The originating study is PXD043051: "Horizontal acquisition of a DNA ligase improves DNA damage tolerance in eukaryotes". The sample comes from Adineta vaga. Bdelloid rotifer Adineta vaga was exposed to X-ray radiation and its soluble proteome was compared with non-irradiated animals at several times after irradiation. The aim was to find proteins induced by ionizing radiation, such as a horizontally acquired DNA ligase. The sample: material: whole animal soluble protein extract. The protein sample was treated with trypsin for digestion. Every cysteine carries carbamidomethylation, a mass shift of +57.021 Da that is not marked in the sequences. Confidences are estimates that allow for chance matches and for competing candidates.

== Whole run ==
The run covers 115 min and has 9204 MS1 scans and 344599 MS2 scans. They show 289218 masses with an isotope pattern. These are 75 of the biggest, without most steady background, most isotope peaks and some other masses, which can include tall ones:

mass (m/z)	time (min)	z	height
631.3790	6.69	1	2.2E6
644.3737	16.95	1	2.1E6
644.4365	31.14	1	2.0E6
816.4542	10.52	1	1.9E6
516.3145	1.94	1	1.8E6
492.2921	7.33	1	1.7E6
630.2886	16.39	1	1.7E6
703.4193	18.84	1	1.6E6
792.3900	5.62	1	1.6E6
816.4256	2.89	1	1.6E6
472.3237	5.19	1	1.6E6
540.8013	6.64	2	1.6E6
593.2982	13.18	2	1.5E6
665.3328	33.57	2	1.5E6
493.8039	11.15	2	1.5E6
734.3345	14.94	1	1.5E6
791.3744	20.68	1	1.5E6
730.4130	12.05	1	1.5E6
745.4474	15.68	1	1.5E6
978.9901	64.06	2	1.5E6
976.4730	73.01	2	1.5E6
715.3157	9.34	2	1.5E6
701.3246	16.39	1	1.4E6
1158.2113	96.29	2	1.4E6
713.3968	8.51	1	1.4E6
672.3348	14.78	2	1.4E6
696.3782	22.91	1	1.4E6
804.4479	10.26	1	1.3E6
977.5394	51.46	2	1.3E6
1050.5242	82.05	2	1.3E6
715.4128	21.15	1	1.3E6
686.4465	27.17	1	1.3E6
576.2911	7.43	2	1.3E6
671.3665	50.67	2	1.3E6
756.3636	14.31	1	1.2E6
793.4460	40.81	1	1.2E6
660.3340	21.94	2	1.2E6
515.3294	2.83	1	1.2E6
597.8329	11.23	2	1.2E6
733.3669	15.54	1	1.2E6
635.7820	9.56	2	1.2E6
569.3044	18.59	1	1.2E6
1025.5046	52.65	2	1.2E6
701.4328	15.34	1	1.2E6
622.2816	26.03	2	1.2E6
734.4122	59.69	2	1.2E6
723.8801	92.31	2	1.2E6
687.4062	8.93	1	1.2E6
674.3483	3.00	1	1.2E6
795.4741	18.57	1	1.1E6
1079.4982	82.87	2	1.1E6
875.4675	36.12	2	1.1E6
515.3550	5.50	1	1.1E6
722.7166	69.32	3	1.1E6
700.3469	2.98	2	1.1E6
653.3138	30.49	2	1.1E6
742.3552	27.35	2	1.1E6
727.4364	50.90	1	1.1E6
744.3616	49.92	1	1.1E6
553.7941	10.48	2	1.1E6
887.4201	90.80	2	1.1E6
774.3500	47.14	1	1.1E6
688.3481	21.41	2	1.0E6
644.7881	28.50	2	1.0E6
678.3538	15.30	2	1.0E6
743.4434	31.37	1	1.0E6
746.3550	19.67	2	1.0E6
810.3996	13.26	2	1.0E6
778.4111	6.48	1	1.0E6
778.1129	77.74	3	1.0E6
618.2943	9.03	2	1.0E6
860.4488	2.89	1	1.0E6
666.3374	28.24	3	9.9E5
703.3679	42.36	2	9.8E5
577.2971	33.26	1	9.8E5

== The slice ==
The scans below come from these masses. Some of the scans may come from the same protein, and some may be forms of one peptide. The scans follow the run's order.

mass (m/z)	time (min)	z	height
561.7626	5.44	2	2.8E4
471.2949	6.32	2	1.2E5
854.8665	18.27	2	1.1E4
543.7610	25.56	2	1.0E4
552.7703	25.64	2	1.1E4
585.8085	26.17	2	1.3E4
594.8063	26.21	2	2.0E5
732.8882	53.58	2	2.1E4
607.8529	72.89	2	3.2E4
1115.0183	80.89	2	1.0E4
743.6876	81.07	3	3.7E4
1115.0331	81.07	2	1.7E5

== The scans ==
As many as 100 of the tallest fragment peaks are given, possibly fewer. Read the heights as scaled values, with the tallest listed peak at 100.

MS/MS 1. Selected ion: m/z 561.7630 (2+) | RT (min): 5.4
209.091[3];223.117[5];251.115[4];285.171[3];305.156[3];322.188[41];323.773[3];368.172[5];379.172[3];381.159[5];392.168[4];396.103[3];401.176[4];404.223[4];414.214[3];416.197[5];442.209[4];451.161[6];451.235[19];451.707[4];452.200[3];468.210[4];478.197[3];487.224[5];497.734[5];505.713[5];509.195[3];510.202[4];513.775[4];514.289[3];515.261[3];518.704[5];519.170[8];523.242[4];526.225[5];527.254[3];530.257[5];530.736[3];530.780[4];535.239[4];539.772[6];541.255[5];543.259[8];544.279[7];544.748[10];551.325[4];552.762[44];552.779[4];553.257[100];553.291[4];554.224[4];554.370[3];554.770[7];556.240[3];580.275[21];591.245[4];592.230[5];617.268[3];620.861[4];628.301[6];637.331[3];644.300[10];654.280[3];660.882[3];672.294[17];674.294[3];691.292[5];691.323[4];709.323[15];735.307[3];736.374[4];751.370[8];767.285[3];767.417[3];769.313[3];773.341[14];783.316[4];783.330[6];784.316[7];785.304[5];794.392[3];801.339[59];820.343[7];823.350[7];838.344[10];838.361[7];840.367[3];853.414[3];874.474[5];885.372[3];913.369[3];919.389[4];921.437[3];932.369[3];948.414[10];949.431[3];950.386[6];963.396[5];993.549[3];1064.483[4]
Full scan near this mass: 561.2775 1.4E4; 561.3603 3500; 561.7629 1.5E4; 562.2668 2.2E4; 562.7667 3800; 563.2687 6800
Rank 1: QREEEEFR - 99%
Source protein: Small nuclear ribonucleoprotein Sm D2 (BJG266_LOCUS33326, A0A815IEY3, Adineta steineri)
Fragment annotation: 322.188 y2 | 451.235 y3 | 580.275 y4 | 709.323 y5 | 838.361 y6 | 497.734 y7++ | 285.171 b2 | 414.214 b3 | 543.259 b4 | 672.294 b5 | 801.339 b6 | 401.176 b6++ | 948.414 b7 | 305.156 y2-NH3 | 691.292 y5-H2O | 820.343 y6-H2O | 526.225 b4-NH3 | 654.280 b5-H2O | 783.330 b6-H2O | 784.316 b6-NH3 | 392.168 b6-H2O++ | 515.261 a4 | 552.762 prec-H2O++ | 553.257 prec-NH3++

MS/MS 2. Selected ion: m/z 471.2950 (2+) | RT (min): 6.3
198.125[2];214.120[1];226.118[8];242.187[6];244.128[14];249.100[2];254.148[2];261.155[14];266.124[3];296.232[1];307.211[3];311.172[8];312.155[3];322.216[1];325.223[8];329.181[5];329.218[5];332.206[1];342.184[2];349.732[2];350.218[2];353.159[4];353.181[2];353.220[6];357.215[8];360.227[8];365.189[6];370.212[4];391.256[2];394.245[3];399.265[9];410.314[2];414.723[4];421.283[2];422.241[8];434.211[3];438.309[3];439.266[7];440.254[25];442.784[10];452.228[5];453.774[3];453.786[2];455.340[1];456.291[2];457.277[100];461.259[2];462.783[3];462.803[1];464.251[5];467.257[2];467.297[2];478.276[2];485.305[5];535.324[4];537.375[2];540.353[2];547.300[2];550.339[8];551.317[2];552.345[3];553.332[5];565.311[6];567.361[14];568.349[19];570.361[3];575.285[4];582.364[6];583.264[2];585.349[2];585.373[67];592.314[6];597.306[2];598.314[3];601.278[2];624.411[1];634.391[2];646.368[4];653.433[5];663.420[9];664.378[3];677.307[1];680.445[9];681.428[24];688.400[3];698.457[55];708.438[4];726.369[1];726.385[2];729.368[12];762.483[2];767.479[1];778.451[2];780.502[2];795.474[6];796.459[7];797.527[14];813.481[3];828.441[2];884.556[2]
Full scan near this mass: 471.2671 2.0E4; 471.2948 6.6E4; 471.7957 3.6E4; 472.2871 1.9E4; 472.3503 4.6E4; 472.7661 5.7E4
Rank 1: GSVLKPVNK - 99%
Source protein: Small nuclear ribonucleoprotein Sm D2 (BJG266_LOCUS33326, A0A815IEY3, Adineta steineri)
Fragment annotation: 261.155 y2 | 360.227 y3 | 457.277 y4 | 585.373 y5 | 698.457 y6 | 349.732 y6++ | 797.527 y7 | 399.265 y7++ | 884.556 y8 | 442.784 y8++ | 244.128 b3 | 357.215 b4 | 485.305 b5 | 582.364 b6 | 681.428 b7 | 795.474 b8 | 439.266 y4-H2O | 440.254 y4-NH3 | 568.349 y5-NH3 | 780.502 y7-NH3 | 226.118 b3-H2O | 467.297 b5-H2O | 663.420 b7-H2O | 778.451 b8-NH3 | 329.218 a4 | 653.433 a7 | 767.479 a8 | 462.783 prec-NH3++ | 214.120 VN internal | 242.187 LK internal | 311.172 PVN internal | 325.223 KPV internal | 438.309 VLKP internal
Probably co-isolated: LVHQSVMK [z=2] - 350.218 b3 | 464.251 y4 | 478.276 b4 | 565.311 b5 | 592.314 y5 | 664.378 b6 | 729.368 y6 | 828.441 y7

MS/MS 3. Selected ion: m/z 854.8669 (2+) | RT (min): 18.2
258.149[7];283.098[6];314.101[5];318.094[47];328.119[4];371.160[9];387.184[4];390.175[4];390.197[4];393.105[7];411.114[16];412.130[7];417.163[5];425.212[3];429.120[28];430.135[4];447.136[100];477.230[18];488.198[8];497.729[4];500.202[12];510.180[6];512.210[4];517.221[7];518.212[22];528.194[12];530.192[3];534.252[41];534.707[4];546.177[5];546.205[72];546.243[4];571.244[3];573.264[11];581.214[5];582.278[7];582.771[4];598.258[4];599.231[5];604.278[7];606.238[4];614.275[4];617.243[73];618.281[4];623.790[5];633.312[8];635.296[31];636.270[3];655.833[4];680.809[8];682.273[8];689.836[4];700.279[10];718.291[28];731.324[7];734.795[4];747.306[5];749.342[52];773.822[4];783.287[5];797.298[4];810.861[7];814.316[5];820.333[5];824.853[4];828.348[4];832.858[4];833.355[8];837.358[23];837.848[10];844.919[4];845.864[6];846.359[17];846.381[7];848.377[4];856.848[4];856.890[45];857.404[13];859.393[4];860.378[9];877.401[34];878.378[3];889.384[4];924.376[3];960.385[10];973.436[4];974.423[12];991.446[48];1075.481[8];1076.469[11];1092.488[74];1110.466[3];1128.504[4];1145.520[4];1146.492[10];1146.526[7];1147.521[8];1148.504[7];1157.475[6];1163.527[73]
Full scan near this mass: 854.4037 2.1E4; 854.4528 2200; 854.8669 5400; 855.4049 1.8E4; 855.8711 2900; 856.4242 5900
Rank 1: unidentified

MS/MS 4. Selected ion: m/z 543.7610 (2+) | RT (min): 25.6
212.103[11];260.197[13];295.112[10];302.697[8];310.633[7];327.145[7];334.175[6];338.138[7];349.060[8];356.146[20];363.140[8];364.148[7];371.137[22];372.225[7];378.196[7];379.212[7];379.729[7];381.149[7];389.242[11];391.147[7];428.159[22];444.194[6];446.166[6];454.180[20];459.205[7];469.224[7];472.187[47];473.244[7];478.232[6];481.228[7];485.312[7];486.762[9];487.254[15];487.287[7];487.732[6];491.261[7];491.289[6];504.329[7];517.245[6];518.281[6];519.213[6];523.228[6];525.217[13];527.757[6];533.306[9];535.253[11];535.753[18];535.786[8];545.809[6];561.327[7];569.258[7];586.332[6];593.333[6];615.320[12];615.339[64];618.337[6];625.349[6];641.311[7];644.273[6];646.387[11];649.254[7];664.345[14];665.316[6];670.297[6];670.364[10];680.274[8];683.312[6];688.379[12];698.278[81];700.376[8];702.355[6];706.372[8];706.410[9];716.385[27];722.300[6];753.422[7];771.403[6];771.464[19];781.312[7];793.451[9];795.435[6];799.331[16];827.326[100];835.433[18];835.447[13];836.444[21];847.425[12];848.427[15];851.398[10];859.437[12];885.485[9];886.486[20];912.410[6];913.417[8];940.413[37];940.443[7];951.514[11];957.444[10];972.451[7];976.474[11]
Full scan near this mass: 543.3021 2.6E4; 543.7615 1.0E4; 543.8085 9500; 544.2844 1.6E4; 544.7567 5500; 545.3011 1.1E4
Rank 1: QE[Dehydrated]MTPEELK - 90%
Source protein: Small nuclear ribonucleoprotein Sm D2 (BJG266_LOCUS33326, A0A815IEY3, Adineta steineri)
Fragment annotation: 260.197 y2 | 389.242 y3 | 518.281 y4 | 615.339 y5 | 716.385 y6 | 847.425 y7 | 371.137 b3 | 472.187 b4 | 698.278 b6 | 827.326 b7 | 940.413 b8 | 940.443 y8-H2O | 454.180 b4-H2O | 680.274 b6-H2O | 212.103 a2 | 444.194 a4 | 799.331 a7 | 912.410 a8 | 535.253 prec-NH3++ | 338.138 PEE-H2O internal | 356.146 PEE internal

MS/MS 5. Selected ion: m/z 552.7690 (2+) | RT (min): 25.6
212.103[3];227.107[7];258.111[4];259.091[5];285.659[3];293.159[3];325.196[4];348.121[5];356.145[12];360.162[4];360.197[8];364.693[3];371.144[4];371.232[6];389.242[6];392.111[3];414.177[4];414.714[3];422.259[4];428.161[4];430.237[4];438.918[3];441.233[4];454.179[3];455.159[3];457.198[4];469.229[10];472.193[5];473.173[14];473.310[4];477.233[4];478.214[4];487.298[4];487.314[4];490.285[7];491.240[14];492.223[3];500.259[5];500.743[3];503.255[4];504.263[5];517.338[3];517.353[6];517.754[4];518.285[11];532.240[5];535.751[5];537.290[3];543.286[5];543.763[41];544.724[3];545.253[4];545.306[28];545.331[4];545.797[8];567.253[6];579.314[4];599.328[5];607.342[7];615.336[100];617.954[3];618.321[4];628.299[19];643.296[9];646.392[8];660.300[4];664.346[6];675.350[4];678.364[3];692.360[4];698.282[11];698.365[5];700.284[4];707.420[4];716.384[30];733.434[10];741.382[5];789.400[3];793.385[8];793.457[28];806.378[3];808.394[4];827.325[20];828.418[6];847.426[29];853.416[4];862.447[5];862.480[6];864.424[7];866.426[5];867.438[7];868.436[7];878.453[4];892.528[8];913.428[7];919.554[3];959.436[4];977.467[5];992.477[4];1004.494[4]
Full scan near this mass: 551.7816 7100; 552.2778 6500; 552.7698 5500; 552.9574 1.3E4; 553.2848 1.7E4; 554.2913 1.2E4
Against scan 4, the neutral mass is about 18.02 Da heavier. Shared peaks include scan 4's y3, y4, y5, y6 and y7.
Rank 1: QEMTPEELK - 99%
Source protein: Small nuclear ribonucleoprotein Sm D2 (BJG266_LOCUS33326, A0A815IEY3, Adineta steineri)
Fragment annotation: 389.242 y3 | 518.285 y4 | 615.336 y5 | 716.384 y6 | 847.426 y7 | 258.111 b2 | 371.232 y3-H2O | 698.365 y6-H2O | 959.436 y8-NH3 | 371.144 b3-H2O | 472.193 b4-H2O | 473.173 b4-NH3 | 698.282 b6-H2O | 827.325 b7-H2O | 543.763 prec-H2O++ | 356.145 PEE internal | 457.198 TPEE internal | 469.229 PEEL internal

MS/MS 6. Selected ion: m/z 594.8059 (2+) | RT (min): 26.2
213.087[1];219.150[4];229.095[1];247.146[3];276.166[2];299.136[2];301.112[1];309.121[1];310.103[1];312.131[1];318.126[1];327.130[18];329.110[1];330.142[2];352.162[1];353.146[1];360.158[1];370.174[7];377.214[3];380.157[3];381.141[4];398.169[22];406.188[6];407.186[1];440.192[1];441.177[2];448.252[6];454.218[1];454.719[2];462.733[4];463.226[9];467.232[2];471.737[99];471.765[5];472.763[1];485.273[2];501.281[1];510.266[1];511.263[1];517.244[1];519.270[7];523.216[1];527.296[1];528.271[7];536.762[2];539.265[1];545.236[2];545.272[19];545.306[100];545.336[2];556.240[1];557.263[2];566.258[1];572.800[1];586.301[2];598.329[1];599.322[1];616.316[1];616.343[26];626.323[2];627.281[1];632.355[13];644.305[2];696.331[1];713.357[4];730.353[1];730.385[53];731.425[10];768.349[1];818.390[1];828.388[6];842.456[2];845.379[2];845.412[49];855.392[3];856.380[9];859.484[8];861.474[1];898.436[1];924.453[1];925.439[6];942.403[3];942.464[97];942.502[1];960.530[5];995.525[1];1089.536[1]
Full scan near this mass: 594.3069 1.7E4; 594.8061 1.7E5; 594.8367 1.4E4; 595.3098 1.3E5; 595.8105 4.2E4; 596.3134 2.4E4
Rank 1: NNTQVLIACR - 85%; else none of these - 15%
Source protein: Small nuclear ribonucleoprotein Sm D2 (BJG266_LOCUS33326, A0A815IEY3, Adineta steineri)
Fragment annotation: 406.188 y3 | 519.270 y4 | 632.355 y5 | 731.425 y6 | 859.484 y7 | 960.530 y8 | 229.095 b2 | 330.142 b3 | 557.263 b5 | 318.126 y2-NH3 | 842.456 y7-NH3 | 471.765 y8-H2O++ | 312.131 b3-H2O | 440.192 b4-H2O | 441.177 b4-NH3 | 539.265 b5-H2O | 586.301 prec-NH3++

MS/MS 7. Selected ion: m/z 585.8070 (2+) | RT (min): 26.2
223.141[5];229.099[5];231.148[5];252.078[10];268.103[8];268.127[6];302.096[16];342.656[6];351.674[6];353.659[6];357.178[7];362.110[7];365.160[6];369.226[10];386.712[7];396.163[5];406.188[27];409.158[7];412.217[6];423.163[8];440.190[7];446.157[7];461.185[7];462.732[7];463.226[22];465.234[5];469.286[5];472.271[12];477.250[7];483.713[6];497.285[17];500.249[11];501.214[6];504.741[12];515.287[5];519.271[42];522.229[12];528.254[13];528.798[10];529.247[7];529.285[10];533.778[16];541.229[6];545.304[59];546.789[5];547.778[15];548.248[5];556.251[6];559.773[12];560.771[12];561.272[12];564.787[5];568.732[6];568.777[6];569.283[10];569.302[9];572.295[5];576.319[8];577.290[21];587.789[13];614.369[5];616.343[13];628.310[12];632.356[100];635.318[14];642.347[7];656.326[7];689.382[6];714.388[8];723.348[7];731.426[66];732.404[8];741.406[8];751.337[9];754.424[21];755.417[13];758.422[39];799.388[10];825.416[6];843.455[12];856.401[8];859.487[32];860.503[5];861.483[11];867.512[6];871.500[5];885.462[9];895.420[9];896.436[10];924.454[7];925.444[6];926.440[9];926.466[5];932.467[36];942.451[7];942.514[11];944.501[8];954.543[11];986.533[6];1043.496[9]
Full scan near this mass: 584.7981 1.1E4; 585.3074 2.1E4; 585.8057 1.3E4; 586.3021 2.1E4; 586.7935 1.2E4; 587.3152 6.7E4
Against scan 6, the neutral mass is about 18.00 Da lighter. Shared peaks include scan 6's y3, y4, y5, y6 and y7. Moved by the same mass: scan 6's y8 to 942.514.
Rank 1: NNT[Dehydrated]QVLIACR - 90%
Source protein: Small nuclear ribonucleoprotein Sm D2 (BJG266_LOCUS33326, A0A815IEY3, Adineta steineri)
Fragment annotation: 406.188 y3 | 519.271 y4 | 632.356 y5 | 731.426 y6 | 859.487 y7 | 942.514 y8 | 440.190 b4 | 423.163 b4-NH3 | 522.229 b5-NH3 | 635.318 b6-NH3 | 577.290 prec-NH3++

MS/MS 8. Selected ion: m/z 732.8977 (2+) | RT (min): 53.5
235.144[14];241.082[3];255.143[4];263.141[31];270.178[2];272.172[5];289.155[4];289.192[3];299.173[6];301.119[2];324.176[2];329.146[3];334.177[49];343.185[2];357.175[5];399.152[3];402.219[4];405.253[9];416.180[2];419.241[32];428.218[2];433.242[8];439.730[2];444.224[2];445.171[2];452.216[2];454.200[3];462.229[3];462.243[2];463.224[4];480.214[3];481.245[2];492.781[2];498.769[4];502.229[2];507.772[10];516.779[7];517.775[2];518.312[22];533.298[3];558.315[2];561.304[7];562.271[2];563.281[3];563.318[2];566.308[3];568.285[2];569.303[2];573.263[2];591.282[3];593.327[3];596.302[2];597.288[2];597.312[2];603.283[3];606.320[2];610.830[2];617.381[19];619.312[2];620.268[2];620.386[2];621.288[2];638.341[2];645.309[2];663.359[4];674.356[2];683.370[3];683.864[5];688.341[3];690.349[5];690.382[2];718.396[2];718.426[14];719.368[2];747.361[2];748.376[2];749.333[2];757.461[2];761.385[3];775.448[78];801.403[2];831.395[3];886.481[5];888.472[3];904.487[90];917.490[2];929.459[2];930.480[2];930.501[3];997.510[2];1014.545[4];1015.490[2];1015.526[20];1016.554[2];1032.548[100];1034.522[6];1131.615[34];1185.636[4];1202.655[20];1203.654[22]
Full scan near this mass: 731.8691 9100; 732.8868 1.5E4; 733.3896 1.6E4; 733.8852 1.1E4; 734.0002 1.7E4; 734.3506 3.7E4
Rank 1: VYAVQEGTVVFPR - 75%; else none of these - 25%
Fragment annotation: 272.172 y2 | 419.241 y3 | 518.312 y4 | 617.381 y5 | 718.426 y6 | 775.448 y7 | 904.487 y8 | 1032.548 y9 | 516.779 y9++ | 1131.615 y10 | 566.308 y10++ | 1202.655 y11 | 683.370 y12++ | 263.141 b2 | 334.177 b3 | 433.242 b4 | 561.304 b5 | 690.349 b6 | 747.361 b7 | 255.143 y2-NH3 | 402.219 y3-NH3 | 886.481 y8-H2O | 1014.545 y9-H2O | 1015.526 y9-NH3 | 507.772 y9-H2O++ | 1185.636 y11-NH3 | 593.327 y11-NH3++ | 674.356 y12-H2O++ | 831.395 b8-NH3 | 235.144 a2 | 405.253 a4 | 299.173 AVQ internal | 357.175 VQE internal | 416.180 QEGT internal | 428.218 AVQE internal | 1203.654 y11 M+1

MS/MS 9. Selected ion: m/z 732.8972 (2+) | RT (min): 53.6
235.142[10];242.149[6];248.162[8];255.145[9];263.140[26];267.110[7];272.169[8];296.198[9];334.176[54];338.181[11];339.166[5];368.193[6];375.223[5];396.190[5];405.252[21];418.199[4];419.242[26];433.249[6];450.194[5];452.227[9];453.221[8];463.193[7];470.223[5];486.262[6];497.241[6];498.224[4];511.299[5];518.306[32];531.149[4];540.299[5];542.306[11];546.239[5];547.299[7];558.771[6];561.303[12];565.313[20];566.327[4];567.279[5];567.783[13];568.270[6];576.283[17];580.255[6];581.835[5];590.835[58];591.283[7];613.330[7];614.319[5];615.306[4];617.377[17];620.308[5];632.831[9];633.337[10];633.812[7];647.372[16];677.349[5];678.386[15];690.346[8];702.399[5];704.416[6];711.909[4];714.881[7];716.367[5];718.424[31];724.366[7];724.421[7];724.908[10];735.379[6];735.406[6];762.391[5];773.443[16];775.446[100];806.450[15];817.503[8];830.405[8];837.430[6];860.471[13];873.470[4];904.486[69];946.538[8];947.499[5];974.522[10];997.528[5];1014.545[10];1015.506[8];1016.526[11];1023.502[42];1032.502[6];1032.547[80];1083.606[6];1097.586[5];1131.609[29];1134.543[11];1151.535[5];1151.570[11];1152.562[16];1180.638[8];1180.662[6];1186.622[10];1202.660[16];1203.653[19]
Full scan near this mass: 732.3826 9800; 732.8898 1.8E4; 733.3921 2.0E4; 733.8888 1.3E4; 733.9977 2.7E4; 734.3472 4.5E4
Rank 1: VYAVQEGTVVFPR - 75%; else none of these - 25%
Fragment annotation: 272.169 y2 | 419.242 y3 | 518.306 y4 | 617.377 y5 | 718.424 y6 | 775.446 y7 | 904.486 y8 | 1032.547 y9 | 1131.609 y10 | 1202.660 y11 | 263.140 b2 | 334.176 b3 | 433.249 b4 | 561.303 b5 | 690.346 b6 | 947.499 b9 | 255.145 y2-NH3 | 1014.545 y9-H2O | 1015.506 y9-NH3 | 830.405 b8-H2O | 235.142 a2 | 405.252 a4 | 1203.653 y11 M+1

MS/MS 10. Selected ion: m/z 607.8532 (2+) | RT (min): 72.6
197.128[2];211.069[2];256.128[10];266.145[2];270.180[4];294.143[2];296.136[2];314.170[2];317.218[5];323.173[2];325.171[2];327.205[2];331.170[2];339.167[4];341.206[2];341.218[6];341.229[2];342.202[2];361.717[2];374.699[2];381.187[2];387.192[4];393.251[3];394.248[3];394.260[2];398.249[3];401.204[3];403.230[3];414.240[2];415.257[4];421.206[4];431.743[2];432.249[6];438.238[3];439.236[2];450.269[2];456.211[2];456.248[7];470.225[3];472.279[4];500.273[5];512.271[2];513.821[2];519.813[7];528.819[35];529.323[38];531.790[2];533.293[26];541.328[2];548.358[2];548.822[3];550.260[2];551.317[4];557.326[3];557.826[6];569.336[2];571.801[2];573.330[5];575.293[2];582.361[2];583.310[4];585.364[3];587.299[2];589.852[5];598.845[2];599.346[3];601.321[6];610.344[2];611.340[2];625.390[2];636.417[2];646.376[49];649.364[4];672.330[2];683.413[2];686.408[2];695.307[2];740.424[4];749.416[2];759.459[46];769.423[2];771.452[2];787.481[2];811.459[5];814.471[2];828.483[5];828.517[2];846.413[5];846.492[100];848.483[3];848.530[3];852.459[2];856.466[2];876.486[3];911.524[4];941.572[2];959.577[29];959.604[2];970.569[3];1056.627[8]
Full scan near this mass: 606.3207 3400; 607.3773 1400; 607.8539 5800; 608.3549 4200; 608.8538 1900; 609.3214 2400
Rank 1: TGPLSLLTDAVK - 99%
Source protein: Small nuclear ribonucleoprotein Sm D2 (BJG266_LOCUS33326, A0A815IEY3, Adineta steineri)
Fragment annotation: 317.218 y3 | 432.249 y4 | 533.293 y5 | 646.376 y6 | 759.459 y7 | 846.492 y8 | 959.577 y9 | 1056.627 y10 | 528.819 y10++ | 557.326 y11++ | 256.128 b3 | 456.248 b5 | 569.336 b6 | 414.240 y4-H2O | 828.483 y8-H2O | 941.572 y9-H2O | 519.813 y10-H2O++ | 548.822 y11-NH3++ | 438.238 b5-H2O | 551.317 b6-H2O | 598.845 prec-H2O++ | 599.346 prec-NH3++ | 401.204 LTDA internal | 415.257 SLLT internal | 625.390 PLSLLT internal | 529.323 y10++ M+1

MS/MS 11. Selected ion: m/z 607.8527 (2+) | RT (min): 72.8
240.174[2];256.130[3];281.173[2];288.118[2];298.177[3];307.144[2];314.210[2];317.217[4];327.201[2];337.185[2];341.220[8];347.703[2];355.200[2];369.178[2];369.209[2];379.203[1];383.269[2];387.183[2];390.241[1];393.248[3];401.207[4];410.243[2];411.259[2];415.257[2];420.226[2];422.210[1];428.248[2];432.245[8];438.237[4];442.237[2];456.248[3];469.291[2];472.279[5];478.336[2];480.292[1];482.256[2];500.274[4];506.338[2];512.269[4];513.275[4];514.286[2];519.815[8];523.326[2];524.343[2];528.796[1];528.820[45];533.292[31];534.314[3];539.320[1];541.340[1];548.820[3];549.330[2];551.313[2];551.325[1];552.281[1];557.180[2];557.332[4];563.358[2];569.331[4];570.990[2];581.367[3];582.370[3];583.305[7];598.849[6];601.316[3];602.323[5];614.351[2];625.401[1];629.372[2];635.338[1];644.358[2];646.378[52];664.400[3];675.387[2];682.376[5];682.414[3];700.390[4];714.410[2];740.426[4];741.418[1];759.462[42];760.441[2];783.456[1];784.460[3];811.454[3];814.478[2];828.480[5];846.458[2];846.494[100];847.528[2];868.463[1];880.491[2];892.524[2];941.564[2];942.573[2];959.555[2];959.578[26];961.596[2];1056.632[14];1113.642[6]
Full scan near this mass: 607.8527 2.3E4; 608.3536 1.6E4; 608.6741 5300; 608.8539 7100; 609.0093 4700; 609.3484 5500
The same precursor as scan 10 and at about the same time. The peaks in common include scan 10's y5, y6, y7, y8, y9, y10, y10++ and y11++.
Rank 1: TGPLSLLTDAVK - 99%
Source protein: Small nuclear ribonucleoprotein Sm D2 (BJG266_LOCUS33326, A0A815IEY3, Adineta steineri)
Fragment annotation: 317.217 y3 | 432.245 y4 | 533.292 y5 | 646.378 y6 | 759.462 y7 | 846.494 y8 | 959.578 y9 | 480.292 y9++ | 1056.632 y10 | 528.820 y10++ | 1113.642 y11 | 557.332 y11++ | 256.130 b3 | 369.209 b4 | 456.248 b5 | 569.331 b6 | 682.414 b7 | 783.456 b8 | 828.480 y8-H2O | 941.564 y9-H2O | 519.815 y10-H2O++ | 548.820 y11-NH3++ | 438.237 b5-H2O | 551.313 b6-H2O | 664.400 b7-H2O | 880.491 b9-H2O | 341.220 a4 | 428.248 a5 | 598.849 prec-H2O++ | 288.118 TDA internal | 298.177 PLS internal | 314.210 LSL internal | 355.200 GPLS internal | 411.259 PLSL internal | 415.257 SLLT internal | 524.343 PLSLL internal | 942.573 y9-H2O M+1

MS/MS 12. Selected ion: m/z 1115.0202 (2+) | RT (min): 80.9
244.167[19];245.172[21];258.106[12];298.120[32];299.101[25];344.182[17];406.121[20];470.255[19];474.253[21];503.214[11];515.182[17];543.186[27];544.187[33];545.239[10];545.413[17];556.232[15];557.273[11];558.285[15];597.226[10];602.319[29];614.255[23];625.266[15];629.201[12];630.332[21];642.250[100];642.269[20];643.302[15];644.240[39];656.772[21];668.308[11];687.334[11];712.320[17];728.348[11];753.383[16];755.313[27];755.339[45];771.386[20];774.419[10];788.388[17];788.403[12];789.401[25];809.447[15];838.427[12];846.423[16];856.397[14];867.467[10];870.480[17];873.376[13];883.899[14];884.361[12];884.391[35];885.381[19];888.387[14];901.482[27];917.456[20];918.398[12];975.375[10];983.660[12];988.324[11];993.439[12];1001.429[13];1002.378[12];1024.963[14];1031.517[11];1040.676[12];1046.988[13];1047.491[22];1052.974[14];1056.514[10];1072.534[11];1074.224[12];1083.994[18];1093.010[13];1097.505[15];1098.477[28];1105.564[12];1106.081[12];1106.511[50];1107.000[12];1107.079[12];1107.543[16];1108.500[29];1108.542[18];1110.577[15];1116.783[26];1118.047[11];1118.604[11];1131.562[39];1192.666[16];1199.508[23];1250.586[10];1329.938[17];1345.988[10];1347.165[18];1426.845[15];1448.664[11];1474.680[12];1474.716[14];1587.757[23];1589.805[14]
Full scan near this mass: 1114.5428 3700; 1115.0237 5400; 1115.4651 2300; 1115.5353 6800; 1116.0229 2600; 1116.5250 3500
Rank 1: HCNMVLEDVTELWQETPK - 99%
Source protein: Small nuclear ribonucleoprotein Sm D2 (BJG266_LOCUS33326, A0A815IEY3, Adineta steineri)
Fragment annotation: 244.167 y2 | 474.253 y4 | 602.319 y5 | 788.388 y6 | 901.482 y7 | 1131.562 y9 | 1474.716 y12 | 543.186 b4 | 642.250 b5 | 755.339 b6 | 884.361 b7 | 1098.477 b9 | 1199.508 b10 | 993.439 b16++ | 557.273 y9-H2O++ | 712.320 b12-H2O++ | 614.255 a5 | 1106.511 prec-NH3++ | 344.182 TEL internal | 406.121 CNM internal | 545.239 WQET internal

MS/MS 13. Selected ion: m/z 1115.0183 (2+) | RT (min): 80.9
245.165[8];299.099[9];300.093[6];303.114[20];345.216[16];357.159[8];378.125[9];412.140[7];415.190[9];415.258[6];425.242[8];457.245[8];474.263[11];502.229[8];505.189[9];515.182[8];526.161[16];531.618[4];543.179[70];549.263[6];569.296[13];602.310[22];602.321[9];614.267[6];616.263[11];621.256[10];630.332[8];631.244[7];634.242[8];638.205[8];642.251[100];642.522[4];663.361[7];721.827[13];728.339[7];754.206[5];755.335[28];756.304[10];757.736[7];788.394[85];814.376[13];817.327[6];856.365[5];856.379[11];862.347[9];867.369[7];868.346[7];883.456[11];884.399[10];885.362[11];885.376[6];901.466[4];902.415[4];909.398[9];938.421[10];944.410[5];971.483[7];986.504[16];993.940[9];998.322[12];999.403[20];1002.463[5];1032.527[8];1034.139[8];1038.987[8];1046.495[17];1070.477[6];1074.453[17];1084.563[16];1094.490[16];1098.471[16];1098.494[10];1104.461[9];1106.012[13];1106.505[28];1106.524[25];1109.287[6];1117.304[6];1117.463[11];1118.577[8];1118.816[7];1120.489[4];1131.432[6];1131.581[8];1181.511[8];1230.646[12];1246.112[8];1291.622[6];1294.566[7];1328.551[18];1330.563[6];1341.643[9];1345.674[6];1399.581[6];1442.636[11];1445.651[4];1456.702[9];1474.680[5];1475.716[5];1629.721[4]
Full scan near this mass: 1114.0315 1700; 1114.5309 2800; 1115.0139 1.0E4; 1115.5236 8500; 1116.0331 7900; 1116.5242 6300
The same precursor as scan 12 and at about the same time. Recurring here: that scan's b5, b6, b9, y4, y5, y6, y7 and y9.
Rank 1: HCNMVLEDVTELWQETPK - 99%
Source protein: Small nuclear ribonucleoprotein Sm D2 (BJG266_LOCUS33326, A0A815IEY3, Adineta steineri)
Fragment annotation: 345.216 y3 | 474.263 y4 | 602.310 y5 | 788.394 y6 | 901.466 y7 | 1131.581 y9 | 1230.646 y10 | 1345.674 y11 | 1474.680 y12 | 1046.495 y17++ | 412.140 b3 | 543.179 b4 | 642.251 b5 | 755.335 b6 | 999.403 b8 | 1098.471 b9 | 1328.551 b11 | 814.376 b13++ | 883.456 y7-H2O | 1456.702 y12-H2O | 526.161 b4-NH3 | 1181.511 b10-H2O | 1070.477 a9 | 1106.012 prec-H2O++ | 1106.505 prec-NH3++ | 505.189 CNMV internal

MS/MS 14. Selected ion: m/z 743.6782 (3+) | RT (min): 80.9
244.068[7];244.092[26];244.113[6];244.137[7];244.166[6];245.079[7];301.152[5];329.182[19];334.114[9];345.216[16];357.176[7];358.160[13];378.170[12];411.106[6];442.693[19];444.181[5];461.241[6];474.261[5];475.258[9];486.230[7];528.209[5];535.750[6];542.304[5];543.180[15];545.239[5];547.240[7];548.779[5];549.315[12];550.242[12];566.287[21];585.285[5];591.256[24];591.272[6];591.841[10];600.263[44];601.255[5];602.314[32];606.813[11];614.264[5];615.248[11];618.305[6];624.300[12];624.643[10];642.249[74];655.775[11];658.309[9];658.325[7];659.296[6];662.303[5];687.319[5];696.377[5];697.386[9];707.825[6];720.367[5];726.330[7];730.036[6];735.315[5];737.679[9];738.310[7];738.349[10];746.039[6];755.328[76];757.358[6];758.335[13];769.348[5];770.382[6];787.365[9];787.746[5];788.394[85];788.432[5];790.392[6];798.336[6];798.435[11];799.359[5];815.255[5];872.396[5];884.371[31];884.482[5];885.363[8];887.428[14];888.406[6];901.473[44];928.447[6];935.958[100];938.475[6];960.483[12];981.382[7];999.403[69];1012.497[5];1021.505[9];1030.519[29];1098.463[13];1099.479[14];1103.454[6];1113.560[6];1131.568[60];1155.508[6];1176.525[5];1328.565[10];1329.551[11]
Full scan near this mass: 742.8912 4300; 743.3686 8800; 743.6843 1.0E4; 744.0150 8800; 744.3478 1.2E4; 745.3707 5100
The same neutral mass as scan 13, in a different charge state and at about the same time. Shared peaks include that scan's b9, b11, y3, y4, y5, y6, y7 and y9.
Rank 1: HCNMVLEDVTELWQETPK - 99%
Source protein: Small nuclear ribonucleoprotein Sm D2 (BJG266_LOCUS33326, A0A815IEY3, Adineta steineri)
Fragment annotation: 244.166 y2 | 345.216 y3 | 474.261 y4 | 602.314 y5 | 788.394 y6 | 901.473 y7 | 1030.519 y8 | 1131.568 y9 | 566.287 y9++ | 543.180 b4 | 642.249 b5 | 755.328 b6 | 378.170 b6++ | 884.371 b7 | 442.693 b7++ | 999.403 b8 | 1098.463 b9 | 600.263 b10++ | 1328.565 b11 | 585.285 y5-NH3 | 770.382 y6-H2O | 1113.560 y9-H2O | 606.813 y10-H2O++ | 738.310 b6-NH3 | 981.382 b8-H2O | 591.256 b10-H2O++ | 655.775 b11-H2O++ | 737.679 prec-H2O+++ | 245.079 ED internal | 358.160 LED internal | 545.239 WQET internal

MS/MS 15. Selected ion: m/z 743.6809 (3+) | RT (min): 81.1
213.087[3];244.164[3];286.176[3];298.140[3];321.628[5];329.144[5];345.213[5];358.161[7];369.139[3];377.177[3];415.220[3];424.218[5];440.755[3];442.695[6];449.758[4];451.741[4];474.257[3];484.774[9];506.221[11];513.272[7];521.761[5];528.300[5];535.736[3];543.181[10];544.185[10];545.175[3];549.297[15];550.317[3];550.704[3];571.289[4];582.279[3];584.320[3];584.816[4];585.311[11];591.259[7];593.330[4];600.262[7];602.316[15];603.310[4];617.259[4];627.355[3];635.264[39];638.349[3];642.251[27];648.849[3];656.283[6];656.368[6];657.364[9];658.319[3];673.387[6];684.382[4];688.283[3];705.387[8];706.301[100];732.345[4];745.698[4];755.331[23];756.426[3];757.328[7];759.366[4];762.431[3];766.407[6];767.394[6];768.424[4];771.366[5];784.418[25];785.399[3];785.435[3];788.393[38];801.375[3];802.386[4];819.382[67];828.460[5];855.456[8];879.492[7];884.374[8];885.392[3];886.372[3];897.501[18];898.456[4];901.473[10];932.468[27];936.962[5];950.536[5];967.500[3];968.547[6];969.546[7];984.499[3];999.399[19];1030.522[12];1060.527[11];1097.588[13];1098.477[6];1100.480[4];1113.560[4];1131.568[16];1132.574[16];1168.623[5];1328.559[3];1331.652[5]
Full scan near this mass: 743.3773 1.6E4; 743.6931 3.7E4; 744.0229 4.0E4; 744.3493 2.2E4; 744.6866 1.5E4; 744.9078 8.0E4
Same neutral mass as scan 13, in a different charge state and at about the same time. Shared peaks include that scan's b9, b11, y3, y4, y5, y6, y7 and y9.
Rank 1: HCNMVLEDVTELWQETPK - 99%
Source protein: Small nuclear ribonucleoprotein Sm D2 (BJG266_LOCUS33326, A0A815IEY3, Adineta steineri)
Fragment annotation: 244.164 y2 | 345.213 y3 | 474.257 y4 | 602.316 y5 | 788.393 y6 | 901.473 y7 | 1030.522 y8 | 1131.568 y9 | 543.181 b4 | 642.251 b5 | 321.628 b5++ | 755.331 b6 | 884.374 b7 | 442.695 b7++ | 999.399 b8 | 1098.477 b9 | 600.262 b10++ | 1328.559 b11 | 771.366 y6-NH3 | 1113.560 y9-H2O | 785.399 y13-H2O++ | 591.259 b10-H2O++ | 358.161 LED internal | 1132.574 y9 M+1

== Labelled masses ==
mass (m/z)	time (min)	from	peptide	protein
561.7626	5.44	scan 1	QREEEEFR	Small nuclear ribonucleoprotein Sm D2 (A0A815IEY3)
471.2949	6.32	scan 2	GSVLKPVNK	Small nuclear ribonucleoprotein Sm D2 (A0A815IEY3)
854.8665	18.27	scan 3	not assigned	-
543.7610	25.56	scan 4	QE[Dehydrated]MTPEELK	Small nuclear ribonucleoprotein Sm D2 (A0A815IEY3)
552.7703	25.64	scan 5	QEMTPEELK	Small nuclear ribonucleoprotein Sm D2 (A0A815IEY3)
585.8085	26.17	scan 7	NNT[Dehydrated]QVLIACR	Small nuclear ribonucleoprotein Sm D2 (A0A815IEY3)
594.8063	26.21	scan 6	NNTQVLIACR	Small nuclear ribonucleoprotein Sm D2 (A0A815IEY3)
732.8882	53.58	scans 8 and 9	VYAVQEGTVVFPR (uncertain)	-
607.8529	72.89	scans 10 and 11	TGPLSLLTDAVK	Small nuclear ribonucleoprotein Sm D2 (A0A815IEY3)
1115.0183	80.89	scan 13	HCNMVLEDVTELWQETPK	Small nuclear ribonucleoprotein Sm D2 (A0A815IEY3)
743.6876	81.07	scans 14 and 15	HCNMVLEDVTELWQETPK	Small nuclear ribonucleoprotein Sm D2 (A0A815IEY3)
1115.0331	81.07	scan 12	HCNMVLEDVTELWQETPK	Small nuclear ribonucleoprotein Sm D2 (A0A815IEY3)

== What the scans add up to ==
- Scans 1, 2, 4, 5, 6, 7, 10, 11, 12, 13, 14 and 15: 6 peptides of Small nuclear ribonucleoprotein Sm D2 (BJG266_LOCUS33326, A0A815IEY3, Adineta steineri). These scans cover residues 11-49, 64-81 and 97-105 of its 135 residues.